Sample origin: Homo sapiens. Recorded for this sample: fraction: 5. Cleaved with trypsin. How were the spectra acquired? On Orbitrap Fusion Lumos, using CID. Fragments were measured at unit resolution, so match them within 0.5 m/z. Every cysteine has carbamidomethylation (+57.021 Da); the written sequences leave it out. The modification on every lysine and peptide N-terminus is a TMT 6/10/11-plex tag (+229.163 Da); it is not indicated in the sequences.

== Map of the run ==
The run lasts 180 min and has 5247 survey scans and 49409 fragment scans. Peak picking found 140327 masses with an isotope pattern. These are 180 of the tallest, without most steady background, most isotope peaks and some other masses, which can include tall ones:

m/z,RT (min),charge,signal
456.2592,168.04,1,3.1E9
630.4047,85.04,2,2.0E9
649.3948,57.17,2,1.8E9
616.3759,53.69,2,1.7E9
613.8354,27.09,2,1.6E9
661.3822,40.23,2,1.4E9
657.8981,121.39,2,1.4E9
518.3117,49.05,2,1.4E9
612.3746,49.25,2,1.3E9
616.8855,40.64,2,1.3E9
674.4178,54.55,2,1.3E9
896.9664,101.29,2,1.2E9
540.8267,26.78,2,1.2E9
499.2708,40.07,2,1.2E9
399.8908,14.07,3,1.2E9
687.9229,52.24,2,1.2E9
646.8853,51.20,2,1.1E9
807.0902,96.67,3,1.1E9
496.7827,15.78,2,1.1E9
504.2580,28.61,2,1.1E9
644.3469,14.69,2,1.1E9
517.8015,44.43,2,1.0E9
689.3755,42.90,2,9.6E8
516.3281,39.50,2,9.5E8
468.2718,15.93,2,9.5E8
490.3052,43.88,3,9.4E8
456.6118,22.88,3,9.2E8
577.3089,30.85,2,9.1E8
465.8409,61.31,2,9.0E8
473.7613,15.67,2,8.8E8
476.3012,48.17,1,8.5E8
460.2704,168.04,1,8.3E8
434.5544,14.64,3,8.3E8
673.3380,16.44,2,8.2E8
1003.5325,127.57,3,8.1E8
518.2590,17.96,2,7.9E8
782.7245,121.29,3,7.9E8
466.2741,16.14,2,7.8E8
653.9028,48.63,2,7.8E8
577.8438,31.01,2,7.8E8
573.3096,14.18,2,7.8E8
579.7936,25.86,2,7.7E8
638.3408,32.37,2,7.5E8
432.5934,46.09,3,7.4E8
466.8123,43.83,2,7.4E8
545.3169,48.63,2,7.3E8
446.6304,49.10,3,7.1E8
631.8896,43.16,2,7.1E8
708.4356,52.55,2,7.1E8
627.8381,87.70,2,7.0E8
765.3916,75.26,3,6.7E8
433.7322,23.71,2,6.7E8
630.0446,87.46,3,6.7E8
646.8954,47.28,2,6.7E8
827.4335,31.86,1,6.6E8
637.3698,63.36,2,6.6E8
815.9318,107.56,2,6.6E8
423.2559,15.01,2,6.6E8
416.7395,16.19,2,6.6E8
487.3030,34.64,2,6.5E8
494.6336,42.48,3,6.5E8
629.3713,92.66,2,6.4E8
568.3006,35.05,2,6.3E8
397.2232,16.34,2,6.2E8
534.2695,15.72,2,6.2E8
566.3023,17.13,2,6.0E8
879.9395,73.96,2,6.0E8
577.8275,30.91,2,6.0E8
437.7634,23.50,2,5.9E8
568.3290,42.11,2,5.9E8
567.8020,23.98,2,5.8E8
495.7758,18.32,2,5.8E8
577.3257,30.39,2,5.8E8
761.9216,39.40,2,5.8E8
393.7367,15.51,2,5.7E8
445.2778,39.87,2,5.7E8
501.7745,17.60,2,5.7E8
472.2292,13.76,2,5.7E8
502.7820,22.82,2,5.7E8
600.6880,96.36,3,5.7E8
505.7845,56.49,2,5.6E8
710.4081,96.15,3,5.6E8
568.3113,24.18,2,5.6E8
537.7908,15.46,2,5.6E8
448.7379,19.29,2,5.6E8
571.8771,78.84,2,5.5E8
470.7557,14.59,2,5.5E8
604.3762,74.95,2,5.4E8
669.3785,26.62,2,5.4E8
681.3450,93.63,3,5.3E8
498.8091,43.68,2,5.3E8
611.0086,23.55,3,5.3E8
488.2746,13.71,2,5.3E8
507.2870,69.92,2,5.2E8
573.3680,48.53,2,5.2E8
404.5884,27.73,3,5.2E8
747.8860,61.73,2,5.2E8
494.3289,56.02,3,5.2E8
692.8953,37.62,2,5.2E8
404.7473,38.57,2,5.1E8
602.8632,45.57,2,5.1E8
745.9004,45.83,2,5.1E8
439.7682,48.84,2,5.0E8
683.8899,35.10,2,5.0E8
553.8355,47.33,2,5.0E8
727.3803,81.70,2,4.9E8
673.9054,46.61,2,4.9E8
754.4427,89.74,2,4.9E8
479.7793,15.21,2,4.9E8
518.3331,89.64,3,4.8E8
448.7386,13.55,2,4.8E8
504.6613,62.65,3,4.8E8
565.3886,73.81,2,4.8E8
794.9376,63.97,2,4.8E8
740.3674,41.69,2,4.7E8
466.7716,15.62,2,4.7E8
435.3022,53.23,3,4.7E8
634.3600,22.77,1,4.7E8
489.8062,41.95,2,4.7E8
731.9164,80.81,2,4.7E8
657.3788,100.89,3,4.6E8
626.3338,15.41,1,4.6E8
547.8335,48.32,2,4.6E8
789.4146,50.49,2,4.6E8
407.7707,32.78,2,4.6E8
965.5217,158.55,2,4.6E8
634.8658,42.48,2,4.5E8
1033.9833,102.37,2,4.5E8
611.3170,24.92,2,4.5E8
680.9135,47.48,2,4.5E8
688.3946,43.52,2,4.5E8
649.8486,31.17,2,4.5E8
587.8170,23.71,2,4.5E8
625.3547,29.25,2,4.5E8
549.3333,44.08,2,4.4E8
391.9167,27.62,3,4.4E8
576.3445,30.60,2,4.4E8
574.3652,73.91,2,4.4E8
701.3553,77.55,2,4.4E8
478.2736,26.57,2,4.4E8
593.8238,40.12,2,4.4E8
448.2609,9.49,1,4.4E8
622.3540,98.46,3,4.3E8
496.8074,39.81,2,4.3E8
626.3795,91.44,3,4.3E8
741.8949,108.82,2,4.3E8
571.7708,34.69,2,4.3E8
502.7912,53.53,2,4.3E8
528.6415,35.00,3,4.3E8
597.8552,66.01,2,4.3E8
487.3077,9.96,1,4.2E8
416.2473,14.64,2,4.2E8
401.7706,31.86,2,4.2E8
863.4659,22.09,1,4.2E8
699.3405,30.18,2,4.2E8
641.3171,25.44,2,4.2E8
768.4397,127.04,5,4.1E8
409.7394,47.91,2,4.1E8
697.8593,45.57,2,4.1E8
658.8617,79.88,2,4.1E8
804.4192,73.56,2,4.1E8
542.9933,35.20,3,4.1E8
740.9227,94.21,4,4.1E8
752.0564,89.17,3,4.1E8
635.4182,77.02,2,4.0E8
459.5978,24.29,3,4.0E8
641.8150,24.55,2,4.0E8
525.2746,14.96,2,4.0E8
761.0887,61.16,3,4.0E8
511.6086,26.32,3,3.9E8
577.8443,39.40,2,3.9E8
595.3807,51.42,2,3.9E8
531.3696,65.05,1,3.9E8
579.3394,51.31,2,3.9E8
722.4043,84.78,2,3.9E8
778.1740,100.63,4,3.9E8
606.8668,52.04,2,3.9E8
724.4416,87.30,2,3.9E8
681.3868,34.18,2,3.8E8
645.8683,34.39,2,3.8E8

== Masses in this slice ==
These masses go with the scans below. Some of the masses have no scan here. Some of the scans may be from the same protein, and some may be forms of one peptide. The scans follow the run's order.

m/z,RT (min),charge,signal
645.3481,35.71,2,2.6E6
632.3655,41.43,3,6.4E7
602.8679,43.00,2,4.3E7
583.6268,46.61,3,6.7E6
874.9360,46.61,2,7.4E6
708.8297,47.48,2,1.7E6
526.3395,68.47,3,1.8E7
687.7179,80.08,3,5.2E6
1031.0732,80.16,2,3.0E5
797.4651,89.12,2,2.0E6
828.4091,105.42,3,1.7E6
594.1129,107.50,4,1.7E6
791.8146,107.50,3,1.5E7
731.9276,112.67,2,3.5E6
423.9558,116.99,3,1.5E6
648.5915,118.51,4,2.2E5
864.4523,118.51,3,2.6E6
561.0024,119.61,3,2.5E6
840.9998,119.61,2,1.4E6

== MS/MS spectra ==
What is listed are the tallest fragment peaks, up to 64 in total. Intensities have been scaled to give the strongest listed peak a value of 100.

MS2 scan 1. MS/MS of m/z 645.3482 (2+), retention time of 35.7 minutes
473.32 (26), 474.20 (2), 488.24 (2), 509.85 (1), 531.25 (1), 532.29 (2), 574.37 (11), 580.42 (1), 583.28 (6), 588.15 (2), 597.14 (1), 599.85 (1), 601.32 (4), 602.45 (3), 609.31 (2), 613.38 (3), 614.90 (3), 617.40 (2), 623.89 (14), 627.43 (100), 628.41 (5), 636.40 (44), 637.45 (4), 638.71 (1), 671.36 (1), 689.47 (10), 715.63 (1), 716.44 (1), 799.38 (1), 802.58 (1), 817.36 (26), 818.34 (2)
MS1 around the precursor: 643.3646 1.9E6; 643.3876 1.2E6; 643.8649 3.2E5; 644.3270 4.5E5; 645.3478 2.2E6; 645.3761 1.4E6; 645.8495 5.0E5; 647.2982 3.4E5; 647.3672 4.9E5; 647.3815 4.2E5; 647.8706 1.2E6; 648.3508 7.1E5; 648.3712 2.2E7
Peptide call: not identified

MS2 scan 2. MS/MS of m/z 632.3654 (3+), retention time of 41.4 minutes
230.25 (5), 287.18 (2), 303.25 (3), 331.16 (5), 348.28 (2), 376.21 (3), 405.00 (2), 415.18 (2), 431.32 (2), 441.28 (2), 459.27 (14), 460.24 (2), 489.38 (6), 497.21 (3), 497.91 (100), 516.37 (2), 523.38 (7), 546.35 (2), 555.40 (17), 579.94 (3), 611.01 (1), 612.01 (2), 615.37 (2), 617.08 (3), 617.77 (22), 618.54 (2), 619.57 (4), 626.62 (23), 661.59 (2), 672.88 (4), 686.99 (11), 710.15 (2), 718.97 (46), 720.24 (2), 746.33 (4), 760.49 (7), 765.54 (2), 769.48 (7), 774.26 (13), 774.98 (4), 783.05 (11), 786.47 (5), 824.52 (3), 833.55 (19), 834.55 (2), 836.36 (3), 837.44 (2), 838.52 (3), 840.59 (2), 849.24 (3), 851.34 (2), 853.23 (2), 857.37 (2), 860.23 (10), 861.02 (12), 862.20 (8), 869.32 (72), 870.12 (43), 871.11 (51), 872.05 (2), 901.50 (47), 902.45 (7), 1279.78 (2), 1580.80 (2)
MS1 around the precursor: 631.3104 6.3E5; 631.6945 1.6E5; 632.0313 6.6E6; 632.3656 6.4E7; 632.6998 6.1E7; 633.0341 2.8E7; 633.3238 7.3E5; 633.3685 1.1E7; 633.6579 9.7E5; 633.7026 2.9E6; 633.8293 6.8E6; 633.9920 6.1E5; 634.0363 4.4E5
Peptide call: TQPTEDNKFK (prob. 99%)
Fragment matches: 497.91 is y4^2; 901.50 is b6; 718.97 is y8^2; 626.62 is prec-H2O^3; 555.40 is y5^2; 459.27 is b2; 774.26 is y9-H2O^2; 783.05 is y9^2; 686.99 is b8^2; 902.45 is b6+i; 760.49 is b9^2; 769.48 is b5-NH3; 523.38 is y2; 786.47 is b5; 331.16 is b1; 376.21 is y1; 303.25 is a1; 431.32 is a2; 460.24 is b2+i

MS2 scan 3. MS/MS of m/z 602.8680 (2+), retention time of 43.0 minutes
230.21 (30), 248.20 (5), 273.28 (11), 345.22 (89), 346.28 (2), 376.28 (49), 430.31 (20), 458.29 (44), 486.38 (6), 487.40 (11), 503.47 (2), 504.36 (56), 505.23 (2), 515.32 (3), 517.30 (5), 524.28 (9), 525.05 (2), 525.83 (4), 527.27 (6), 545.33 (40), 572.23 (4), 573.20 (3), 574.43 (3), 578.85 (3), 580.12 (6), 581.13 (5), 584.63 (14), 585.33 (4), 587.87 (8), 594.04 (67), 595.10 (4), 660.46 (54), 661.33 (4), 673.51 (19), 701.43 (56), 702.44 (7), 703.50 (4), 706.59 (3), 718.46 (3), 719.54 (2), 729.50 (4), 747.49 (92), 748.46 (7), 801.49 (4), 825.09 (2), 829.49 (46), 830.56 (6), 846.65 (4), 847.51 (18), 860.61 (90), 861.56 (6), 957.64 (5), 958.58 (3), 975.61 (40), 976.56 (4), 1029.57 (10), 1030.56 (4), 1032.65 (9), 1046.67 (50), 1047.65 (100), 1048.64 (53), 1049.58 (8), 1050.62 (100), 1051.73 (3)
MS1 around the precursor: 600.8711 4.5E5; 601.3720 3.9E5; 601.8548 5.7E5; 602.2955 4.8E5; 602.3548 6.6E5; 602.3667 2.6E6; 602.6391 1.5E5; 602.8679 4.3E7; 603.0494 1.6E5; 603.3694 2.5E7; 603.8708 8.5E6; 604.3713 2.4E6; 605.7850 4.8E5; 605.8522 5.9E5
Peptide call: DLSGVQK (prob. 95%)
Fragment matches: 747.49 is y5; 860.61 is y6; 345.22 is b1; 594.04 is prec-H2O^2; 504.36 is y2; 701.43 is b5; 660.46 is y4; 376.28 is y1; 829.49 is b6; 458.29 is b2; 545.33 is b3; 430.31 is a2; 673.51 is a5; 487.40 is y2-NH3; 748.46 is y5+i; 702.44 is b5+i; 486.38 is y2-H2O; 830.56 is b6+i; 861.56 is y6+i; 527.27 is b3-H2O; 517.30 is a3; 729.50 is y5-H2O; 801.49 is a6; 661.33 is y4+i; 505.23 is y2+i

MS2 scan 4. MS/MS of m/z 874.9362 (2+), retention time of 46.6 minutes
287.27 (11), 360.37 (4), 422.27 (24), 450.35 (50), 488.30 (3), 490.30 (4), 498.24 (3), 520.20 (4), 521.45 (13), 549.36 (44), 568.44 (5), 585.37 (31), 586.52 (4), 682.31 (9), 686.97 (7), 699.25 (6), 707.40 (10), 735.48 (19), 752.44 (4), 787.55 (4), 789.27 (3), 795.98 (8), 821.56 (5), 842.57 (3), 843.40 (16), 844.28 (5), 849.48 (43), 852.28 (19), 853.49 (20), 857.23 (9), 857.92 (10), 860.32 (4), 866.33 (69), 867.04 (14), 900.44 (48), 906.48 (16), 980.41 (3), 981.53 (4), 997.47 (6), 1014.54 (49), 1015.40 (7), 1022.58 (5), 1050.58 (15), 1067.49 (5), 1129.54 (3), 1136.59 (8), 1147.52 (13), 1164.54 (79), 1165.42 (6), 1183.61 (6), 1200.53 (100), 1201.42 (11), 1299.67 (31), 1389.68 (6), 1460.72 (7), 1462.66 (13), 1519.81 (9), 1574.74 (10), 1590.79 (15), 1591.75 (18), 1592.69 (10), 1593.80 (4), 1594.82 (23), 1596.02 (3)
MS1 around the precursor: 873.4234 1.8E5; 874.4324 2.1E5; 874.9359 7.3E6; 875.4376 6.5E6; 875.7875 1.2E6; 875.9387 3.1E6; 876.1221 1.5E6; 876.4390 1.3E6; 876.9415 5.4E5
Peptide call: GYVWNGGSNPQANR (prob. 99%)
Fragment matches: 1200.53 is y11; 1164.54 is b9; 866.33 is prec-H2O^2; 450.35 is b2; 1014.54 is y10; 900.44 is y9; 549.36 is b3; 849.48 is b5; 585.37 is y5; 1299.67 is y12; 422.27 is a2; 735.48 is b4; 843.40 is y8; 906.48 is b6; 1050.58 is b8; 1147.52 is b9-NH3; 1462.66 is y13; 521.45 is a3; 287.27 is b1; 1201.42 is y11+i; 707.40 is a4; 1574.74 is b13; 682.31 is y6-NH3; 1136.59 is a9; 1015.40 is y10+i; 1460.72 is b12; 997.47 is y10-NH3; 1183.61 is y11-NH3; 1165.42 is b9+i; 699.25 is y6; 1389.68 is b11; 844.28 is y8+i; 568.44 is y5-NH3; 821.56 is a5; 1022.58 is a8; 586.52 is y5+i; 360.37 is y3; 488.30 is y4

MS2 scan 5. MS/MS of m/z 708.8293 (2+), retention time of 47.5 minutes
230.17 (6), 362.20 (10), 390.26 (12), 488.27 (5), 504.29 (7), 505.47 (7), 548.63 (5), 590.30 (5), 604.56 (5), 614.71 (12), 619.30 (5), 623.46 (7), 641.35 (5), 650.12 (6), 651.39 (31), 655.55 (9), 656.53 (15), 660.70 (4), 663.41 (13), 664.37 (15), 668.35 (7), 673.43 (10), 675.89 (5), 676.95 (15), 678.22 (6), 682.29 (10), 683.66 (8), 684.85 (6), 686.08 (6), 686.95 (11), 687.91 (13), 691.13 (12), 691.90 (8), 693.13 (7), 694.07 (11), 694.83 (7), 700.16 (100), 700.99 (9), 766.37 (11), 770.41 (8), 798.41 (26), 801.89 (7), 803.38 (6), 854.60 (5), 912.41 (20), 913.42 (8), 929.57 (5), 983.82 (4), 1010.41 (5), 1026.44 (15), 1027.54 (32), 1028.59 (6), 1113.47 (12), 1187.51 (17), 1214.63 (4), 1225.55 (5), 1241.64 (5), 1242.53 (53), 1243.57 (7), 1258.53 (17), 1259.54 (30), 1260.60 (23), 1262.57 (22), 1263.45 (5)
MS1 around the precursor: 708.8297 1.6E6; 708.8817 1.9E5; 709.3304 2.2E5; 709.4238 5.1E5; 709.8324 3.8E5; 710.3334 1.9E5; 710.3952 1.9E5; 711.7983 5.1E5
Peptide call: CNFFNNSER (prob. 99%)
Fragment matches: 700.16 is prec-H2O^2; 1242.53 is b8; 1027.54 is y8; 651.39 is b3; 798.41 is b4; 912.41 is b5; 1026.44 is b6; 390.26 is b1; 1113.47 is b7; 766.37 is y6; 362.20 is a1; 913.42 is y7; 770.41 is a4; 1243.57 is b8+i; 623.46 is a3; 504.29 is b2; 1028.59 is y8+i; 619.30 is y5; 1225.55 is b8-NH3; 1010.41 is y8-NH3; 488.27 is y4-NH3; 1214.63 is a8

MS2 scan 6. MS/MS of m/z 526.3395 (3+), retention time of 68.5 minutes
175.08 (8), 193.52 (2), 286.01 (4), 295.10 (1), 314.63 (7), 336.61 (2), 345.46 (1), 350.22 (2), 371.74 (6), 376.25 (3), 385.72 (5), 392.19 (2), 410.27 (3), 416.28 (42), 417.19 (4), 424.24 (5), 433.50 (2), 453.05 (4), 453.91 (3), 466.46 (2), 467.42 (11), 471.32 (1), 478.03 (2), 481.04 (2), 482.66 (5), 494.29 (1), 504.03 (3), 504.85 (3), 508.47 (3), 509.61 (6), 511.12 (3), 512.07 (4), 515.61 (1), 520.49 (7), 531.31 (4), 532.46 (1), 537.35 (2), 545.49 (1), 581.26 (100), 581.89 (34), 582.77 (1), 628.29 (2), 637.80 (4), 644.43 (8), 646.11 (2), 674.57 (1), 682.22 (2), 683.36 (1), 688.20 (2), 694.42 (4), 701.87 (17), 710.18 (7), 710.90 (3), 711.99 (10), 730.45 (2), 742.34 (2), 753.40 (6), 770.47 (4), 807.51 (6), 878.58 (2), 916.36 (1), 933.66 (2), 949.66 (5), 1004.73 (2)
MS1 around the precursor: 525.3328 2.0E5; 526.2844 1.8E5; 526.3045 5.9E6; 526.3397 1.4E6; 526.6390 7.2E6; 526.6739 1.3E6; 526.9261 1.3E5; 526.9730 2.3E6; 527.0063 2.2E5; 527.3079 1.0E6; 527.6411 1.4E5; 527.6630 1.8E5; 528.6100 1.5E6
Peptide call: unidentified

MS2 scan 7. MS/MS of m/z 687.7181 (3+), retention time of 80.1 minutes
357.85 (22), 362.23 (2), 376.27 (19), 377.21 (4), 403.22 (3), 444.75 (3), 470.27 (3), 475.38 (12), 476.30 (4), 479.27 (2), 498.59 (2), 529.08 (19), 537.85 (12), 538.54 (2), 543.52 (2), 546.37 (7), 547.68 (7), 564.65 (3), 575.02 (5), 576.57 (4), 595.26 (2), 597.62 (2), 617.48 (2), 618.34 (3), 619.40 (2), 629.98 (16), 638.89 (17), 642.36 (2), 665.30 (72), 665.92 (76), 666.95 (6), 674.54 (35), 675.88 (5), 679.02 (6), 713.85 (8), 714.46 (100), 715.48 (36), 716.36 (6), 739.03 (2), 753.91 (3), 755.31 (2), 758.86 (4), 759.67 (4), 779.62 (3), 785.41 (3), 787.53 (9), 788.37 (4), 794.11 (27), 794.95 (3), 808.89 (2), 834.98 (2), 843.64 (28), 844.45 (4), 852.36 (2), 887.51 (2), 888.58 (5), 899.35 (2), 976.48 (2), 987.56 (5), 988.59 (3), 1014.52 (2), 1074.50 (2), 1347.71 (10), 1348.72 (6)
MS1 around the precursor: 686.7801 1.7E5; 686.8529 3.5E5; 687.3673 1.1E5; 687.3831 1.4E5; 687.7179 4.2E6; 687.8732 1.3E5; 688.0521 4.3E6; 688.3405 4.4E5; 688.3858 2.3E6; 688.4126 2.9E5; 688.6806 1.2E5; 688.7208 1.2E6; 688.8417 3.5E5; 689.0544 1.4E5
Peptide call: CNALVTSVDSAPAAVK (prob. 99%)
Fragment matches: 714.46 is y5; 665.30 is b11-H2O^2; 715.48 is y5+i; 674.54 is b11^2; 843.64 is b15^2; 794.11 is b14^2; 357.85 is y5^2; 376.27 is y1; 529.08 is b8-H2O^2; 638.89 is b10^2; 629.98 is b10-H2O^2; 537.85 is b8^2; 475.38 is y2; 1347.71 is b11; 787.53 is b5; 713.85 is b12-H2O^2; 546.37 is y3; 1348.72 is b11+i; 888.58 is b6; 987.56 is y8; 788.37 is b5+i; 377.21 is y1+i; 779.62 is y14^2; 988.59 is y8+i; 595.26 is b9^2; 617.48 is y4; 362.23 is a1; 1074.50 is b8

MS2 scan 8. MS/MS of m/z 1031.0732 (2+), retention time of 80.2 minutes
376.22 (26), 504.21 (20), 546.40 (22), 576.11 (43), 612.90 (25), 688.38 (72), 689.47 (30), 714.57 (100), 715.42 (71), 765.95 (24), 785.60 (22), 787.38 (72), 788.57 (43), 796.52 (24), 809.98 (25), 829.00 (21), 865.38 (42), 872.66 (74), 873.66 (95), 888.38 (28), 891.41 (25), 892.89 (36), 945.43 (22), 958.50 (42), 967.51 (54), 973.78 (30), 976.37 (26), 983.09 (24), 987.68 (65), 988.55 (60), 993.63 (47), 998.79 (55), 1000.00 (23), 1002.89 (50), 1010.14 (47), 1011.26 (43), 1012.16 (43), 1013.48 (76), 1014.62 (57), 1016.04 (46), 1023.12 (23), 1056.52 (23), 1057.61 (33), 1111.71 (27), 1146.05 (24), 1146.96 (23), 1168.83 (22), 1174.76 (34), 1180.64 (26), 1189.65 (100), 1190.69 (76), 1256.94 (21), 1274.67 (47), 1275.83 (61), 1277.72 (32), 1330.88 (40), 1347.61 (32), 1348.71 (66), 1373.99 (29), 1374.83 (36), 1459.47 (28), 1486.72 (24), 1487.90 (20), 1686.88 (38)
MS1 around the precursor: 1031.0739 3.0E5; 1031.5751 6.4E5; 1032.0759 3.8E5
Same neutral mass as scan 7, in a different charge state and at about the same time. Shared peaks include scan 7's b5, b6, b11, y1, y3, y5 and y8.
Peptide call: CNALVTSVDSAPAAVK (prob. 99%)
Fragment matches: 1189.65 is b9; 714.57 is y5; 1190.69 is b9+i; 872.66 is y7; 688.38 is b4; 787.38 is b5; 987.68 is y8; 1274.67 is y11; 788.57 is b5+i; 958.50 is b7-NH3; 1347.61 is b11; 689.47 is b4+i; 1373.99 is y12; 888.38 is b6; 376.22 is y1; 1486.72 is y13; 1056.52 is b8-H2O; 546.40 is y3; 785.60 is y6; 1487.90 is y13+i; 504.21 is b2

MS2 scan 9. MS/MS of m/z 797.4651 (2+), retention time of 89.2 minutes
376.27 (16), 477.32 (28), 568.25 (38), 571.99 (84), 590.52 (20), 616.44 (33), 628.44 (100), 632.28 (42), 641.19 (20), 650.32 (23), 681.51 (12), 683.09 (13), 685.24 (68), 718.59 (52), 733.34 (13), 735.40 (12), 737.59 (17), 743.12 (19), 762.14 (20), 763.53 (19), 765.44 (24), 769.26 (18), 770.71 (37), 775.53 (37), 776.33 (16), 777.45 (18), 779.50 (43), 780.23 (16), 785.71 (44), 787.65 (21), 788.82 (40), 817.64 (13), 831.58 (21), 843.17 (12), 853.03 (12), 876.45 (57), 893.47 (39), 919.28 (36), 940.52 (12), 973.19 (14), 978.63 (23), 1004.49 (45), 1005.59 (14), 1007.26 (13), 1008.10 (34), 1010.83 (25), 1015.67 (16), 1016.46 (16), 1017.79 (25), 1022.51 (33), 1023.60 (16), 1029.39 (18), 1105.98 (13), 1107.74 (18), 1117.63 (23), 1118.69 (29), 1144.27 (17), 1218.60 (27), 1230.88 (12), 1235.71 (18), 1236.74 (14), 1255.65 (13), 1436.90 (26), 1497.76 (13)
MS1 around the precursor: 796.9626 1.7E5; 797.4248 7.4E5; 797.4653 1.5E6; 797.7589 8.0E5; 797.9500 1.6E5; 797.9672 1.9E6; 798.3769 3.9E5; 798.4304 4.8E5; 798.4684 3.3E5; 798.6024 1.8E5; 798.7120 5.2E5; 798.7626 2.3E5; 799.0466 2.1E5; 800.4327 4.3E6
Peptide call: EQEFLQLTK (prob. 99%)
Fragment matches: 876.45 is b5; 718.59 is y4; 1004.49 is b6; 788.82 is prec-H2O^2; 616.44 is b3; 477.32 is y2; 1218.60 is b8; 978.63 is y6; 1117.63 is b7; 831.58 is y5; 590.52 is y3; 1107.74 is y7; 1235.71 is y8; 376.27 is y1; 1005.59 is b6+i; 1236.74 is y8+i; 735.40 is a4

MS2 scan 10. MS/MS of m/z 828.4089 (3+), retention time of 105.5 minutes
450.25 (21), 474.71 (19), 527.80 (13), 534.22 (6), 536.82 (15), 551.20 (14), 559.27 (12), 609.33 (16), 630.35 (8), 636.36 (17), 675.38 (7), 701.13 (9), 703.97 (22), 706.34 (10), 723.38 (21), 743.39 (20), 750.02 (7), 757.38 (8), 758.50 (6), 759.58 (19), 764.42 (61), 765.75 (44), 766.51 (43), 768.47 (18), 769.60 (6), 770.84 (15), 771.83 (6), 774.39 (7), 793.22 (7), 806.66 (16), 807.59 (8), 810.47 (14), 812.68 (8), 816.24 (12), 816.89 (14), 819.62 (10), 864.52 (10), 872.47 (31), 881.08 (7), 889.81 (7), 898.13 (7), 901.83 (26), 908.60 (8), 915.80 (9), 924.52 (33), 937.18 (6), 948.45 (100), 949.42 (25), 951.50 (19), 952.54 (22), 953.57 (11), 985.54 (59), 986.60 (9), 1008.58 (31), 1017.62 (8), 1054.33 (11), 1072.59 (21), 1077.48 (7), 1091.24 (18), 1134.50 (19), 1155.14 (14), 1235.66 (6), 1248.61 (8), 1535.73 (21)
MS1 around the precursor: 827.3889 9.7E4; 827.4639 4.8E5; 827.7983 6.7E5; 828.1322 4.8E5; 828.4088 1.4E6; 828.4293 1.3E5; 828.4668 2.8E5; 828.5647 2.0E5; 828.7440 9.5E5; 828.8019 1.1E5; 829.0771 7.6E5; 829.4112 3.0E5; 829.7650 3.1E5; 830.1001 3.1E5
Peptide call: NGASALEISYNGEPQSWFQR (prob. 99%)
Fragment matches: 948.45 is y7; 985.54 is b8; 924.52 is b16^2; 872.47 is b7; 1008.58 is b17-H2O^2; 949.42 is y7+i; 703.97 is b12^2; 450.25 is y3; 1072.59 is b9; 1535.73 is b13; 723.38 is y5; 743.39 is b6; 759.58 is b13-H2O^2; 1134.50 is y9; 474.71 is y7^2; 768.47 is b13^2; 1091.24 is b18^2; 636.36 is y4; 806.66 is y13^2; 609.33 is b10-H2O^2; 536.82 is b9^2; 1155.14 is b19^2; 816.89 is b14^2; 559.27 is b4; 706.34 is y11^2 or y5-NH3; 986.60 is b8+i; 1017.62 is b17^2; 630.35 is b5; 1248.61 is y10; 675.38 is b11^2; 881.08 is b15^2; 1077.48 is y8; 750.02 is y12^2; 1235.66 is b10

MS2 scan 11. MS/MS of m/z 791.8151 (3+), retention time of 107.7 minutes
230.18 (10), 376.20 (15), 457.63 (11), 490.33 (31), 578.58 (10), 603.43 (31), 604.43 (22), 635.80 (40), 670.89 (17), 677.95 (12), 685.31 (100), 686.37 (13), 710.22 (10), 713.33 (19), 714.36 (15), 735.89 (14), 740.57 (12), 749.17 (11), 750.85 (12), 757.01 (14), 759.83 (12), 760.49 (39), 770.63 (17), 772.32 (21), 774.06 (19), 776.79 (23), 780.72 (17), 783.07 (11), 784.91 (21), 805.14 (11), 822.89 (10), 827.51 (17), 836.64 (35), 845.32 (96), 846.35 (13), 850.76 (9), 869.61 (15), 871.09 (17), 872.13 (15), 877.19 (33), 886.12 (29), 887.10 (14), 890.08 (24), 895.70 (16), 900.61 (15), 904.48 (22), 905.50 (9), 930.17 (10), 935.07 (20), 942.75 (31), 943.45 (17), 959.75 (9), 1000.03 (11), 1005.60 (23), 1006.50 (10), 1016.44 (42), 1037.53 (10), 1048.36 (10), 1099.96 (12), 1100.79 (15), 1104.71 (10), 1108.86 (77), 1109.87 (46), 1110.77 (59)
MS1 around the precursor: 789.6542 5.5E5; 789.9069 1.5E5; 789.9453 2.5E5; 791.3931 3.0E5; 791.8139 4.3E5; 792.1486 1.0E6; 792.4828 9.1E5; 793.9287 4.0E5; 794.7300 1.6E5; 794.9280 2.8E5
Peptide call: INLDKLNVTDSVINK (prob. 99%)
Fragment matches: 685.31 is b8^2 or b4; 845.32 is y11^2; 1016.44 is y14^2; 635.80 is b7^2; 836.64 is b11^2; 877.19 is b12-H2O^2; 490.33 is y2; 603.43 is y3; 942.75 is b13^2; 886.12 is b12^2; 1005.60 is y7; 904.48 is y6; 827.51 is b11-H2O^2; 376.20 is y1; 1104.71 is y8; 1006.50 is y7+i; 578.58 is b6^2; 905.50 is y6+i

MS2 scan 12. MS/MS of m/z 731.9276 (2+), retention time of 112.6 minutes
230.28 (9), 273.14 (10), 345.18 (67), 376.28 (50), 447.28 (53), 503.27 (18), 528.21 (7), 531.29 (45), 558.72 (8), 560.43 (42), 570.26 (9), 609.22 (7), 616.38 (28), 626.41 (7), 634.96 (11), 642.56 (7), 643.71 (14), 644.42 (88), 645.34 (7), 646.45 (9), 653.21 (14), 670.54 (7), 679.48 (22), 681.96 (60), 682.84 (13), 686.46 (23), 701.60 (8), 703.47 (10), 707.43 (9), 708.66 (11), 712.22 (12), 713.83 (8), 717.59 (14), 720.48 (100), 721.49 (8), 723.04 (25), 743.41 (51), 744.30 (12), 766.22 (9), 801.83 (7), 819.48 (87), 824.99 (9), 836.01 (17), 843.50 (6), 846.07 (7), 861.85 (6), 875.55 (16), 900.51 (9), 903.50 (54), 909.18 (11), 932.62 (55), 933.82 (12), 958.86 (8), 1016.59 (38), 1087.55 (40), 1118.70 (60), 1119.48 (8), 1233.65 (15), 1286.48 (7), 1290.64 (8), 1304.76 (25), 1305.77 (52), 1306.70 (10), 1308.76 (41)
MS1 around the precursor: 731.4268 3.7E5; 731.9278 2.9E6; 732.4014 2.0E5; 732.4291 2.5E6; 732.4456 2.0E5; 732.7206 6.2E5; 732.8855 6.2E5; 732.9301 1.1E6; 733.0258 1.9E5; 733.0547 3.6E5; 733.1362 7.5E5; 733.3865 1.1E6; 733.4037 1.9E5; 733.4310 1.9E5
Peptide call: DWLVCLAK (prob. 99%)
Fragment matches: 720.48 is y4; 644.42 is b3; 819.48 is y5; 345.18 is b1; 1118.70 is y7; 932.62 is y6; 903.50 is b5; 447.28 is y2; 743.41 is b4; 376.28 is y1; 531.29 is b2; 560.43 is y3; 1087.55 is b7; 1016.59 is b6; 616.38 is a3; 723.04 is prec-H2O^2; 503.27 is a2; 744.30 is b4+i; 703.47 is y4-NH3; 721.49 is y4+i; 645.34 is b3+i; 626.41 is b3-H2O

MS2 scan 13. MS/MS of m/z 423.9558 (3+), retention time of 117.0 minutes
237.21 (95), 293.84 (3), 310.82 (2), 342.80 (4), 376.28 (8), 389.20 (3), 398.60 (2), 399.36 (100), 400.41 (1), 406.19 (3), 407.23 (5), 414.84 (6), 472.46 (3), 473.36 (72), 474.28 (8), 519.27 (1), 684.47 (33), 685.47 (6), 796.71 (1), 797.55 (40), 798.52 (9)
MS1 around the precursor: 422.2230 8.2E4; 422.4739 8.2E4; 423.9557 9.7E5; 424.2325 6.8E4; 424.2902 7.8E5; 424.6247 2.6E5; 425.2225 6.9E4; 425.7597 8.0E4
Peptide call: IIDLLPK (prob. 80%); alternatively LLDLLPK (prob. 20%)
These differ only by I and L, which have the same mass.
Fragment matches (first sequence): 399.36 is b5^2; 237.21 is y2^2; 473.36 is y2; 797.55 is b5; 684.47 is b4; 798.52 is b5+i; 474.28 is y2+i; 376.28 is y1; 685.47 is b4+i; 342.80 is b4^2; 293.84 is y3^2

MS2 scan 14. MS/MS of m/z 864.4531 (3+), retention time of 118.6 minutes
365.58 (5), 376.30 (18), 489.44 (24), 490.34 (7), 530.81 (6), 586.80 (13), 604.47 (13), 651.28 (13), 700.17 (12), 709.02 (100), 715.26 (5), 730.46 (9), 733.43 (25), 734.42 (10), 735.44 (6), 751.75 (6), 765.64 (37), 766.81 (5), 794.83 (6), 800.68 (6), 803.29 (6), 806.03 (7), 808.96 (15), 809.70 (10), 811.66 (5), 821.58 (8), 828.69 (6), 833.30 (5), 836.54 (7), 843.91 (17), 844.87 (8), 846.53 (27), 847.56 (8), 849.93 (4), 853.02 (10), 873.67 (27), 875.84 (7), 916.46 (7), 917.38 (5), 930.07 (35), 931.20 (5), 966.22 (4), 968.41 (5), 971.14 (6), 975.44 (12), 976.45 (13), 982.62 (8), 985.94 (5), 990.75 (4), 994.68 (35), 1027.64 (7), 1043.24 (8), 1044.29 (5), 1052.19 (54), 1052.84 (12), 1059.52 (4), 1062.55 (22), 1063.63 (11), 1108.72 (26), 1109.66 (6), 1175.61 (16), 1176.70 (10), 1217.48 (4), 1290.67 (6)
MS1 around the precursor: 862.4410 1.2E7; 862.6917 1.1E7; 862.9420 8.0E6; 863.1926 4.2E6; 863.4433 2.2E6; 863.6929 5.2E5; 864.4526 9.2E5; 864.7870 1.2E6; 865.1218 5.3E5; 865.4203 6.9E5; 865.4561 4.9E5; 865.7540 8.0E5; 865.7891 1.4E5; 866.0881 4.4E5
Peptide call: RNDDISELEDLSELEDLK (prob. 99%)
Fragment matches: 709.02 is b10^2; 1052.19 is b16^2; 765.64 is b11^2; 930.07 is b14^2; 994.68 is b15^2; 873.67 is b13^2; 846.53 is y5; 1108.72 is b17^2; 733.43 is y4; 489.44 is y2; 1062.55 is y7; 376.30 is y1; 1175.61 is y8; 808.96 is b12^2; 586.80 is b8^2; 604.47 is y3; 651.28 is b9^2; 975.44 is y6; 1063.63 is y7+i; 1176.70 is y8+i; 734.42 is y4+i; 730.46 is b4; 1043.24 is b16-H2O^2; 847.56 is y5+i; 490.34 is y2+i; 1290.67 is y9; 1059.52 is b7

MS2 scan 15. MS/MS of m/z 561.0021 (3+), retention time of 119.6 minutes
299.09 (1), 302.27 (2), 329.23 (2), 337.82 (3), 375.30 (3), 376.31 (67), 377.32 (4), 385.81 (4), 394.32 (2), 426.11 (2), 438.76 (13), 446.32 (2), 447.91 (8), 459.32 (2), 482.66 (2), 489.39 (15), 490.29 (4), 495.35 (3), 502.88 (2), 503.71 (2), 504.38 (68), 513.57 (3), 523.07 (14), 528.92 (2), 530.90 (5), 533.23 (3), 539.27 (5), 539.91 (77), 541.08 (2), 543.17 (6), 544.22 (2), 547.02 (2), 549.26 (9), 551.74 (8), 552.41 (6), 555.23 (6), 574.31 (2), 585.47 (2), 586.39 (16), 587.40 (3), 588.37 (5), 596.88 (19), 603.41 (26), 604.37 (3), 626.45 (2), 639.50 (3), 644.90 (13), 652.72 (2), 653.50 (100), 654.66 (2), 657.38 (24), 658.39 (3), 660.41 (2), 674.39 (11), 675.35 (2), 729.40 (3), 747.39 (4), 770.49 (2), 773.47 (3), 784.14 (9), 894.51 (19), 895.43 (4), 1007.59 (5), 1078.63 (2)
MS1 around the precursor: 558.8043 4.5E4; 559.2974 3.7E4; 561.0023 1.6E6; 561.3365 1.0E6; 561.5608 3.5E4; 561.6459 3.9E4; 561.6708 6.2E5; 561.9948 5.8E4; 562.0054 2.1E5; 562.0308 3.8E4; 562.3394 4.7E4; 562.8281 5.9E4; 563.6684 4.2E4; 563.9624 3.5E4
Peptide call: IDTTSFLANLK (prob. 99%)
Fragment matches: 653.50 is b10^2; 539.91 is b8^2; 504.38 is b7^2; 376.31 is y1; 603.41 is y3; 657.38 is y4-NH3; 894.51 is b6; 596.88 is b9^2; 586.39 is y3-NH3; 489.39 is y2; 438.76 is b6-H2O^2; 674.39 is y4; 447.91 is b6^2; 1007.59 is b7; 490.29 is y2+i; 895.43 is b6+i; 377.32 is y1+i; 747.39 is b5; 495.35 is b7-H2O^2; 587.40 is y3-NH3+i; 658.39 is y4-NH3+i; 337.82 is y4^2; 604.37 is y3+i; 729.40 is b5-H2O; 302.27 is y3^2; 394.32 is y5^2; 1078.63 is b8; 675.35 is y4+i; 660.41 is b4

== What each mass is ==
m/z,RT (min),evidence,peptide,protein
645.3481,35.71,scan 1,unknown,-
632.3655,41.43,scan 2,TQPTEDNKFK,DNMT1
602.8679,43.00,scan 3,DLSGVQK,RIOK1
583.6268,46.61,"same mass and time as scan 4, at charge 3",GYVWNGGSNPQANR,RIOK1
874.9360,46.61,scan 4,GYVWNGGSNPQANR,RIOK1
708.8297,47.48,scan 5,CNFFNNSER,CPSF1
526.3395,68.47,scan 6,unknown,-
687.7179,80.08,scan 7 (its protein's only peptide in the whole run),CNALVTSVDSAPAAVK,RAD51AP1 (rests on one peptide)
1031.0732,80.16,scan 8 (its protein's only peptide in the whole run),CNALVTSVDSAPAAVK,RAD51AP1 (rests on one peptide)
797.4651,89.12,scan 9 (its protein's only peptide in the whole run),EQEFLQLTK,KBTBD8 (rests on one peptide)
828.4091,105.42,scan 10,NGASALEISYNGEPQSWFQR,DNMT1
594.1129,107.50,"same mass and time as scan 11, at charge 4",INLDKLNVTDSVINK,RIOK1
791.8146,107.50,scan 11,INLDKLNVTDSVINK,RIOK1
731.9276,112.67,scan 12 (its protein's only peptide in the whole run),DWLVCLAK,TRMT61B (rests on one peptide)
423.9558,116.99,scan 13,IIDLLPK (I or L uncertain),CHUK (or a close relative)
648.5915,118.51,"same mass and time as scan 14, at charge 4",RNDDISELEDLSELEDLK,SMARCAD1
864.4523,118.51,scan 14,RNDDISELEDLSELEDLK,SMARCAD1
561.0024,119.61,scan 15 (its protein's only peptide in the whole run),IDTTSFLANLK,KNL1 (rests on one peptide)
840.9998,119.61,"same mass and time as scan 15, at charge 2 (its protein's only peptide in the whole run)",IDTTSFLANLK,KNL1 (rests on one peptide)

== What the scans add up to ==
- Scans 2 and 10: 2 peptides of DNA (cytosine-5)-methyltransferase 1 (DNMT1, P26358). These scans cover residues 882-891 and 1379-1398 of its 1616 residues.
- Scans 3, 4 and 11: 3 peptides of Serine/threonine-protein kinase RIO1 (RIOK1, Q9BRS2). These scans cover residues 82-95, 120-134 and 475-481 of its 568 residues.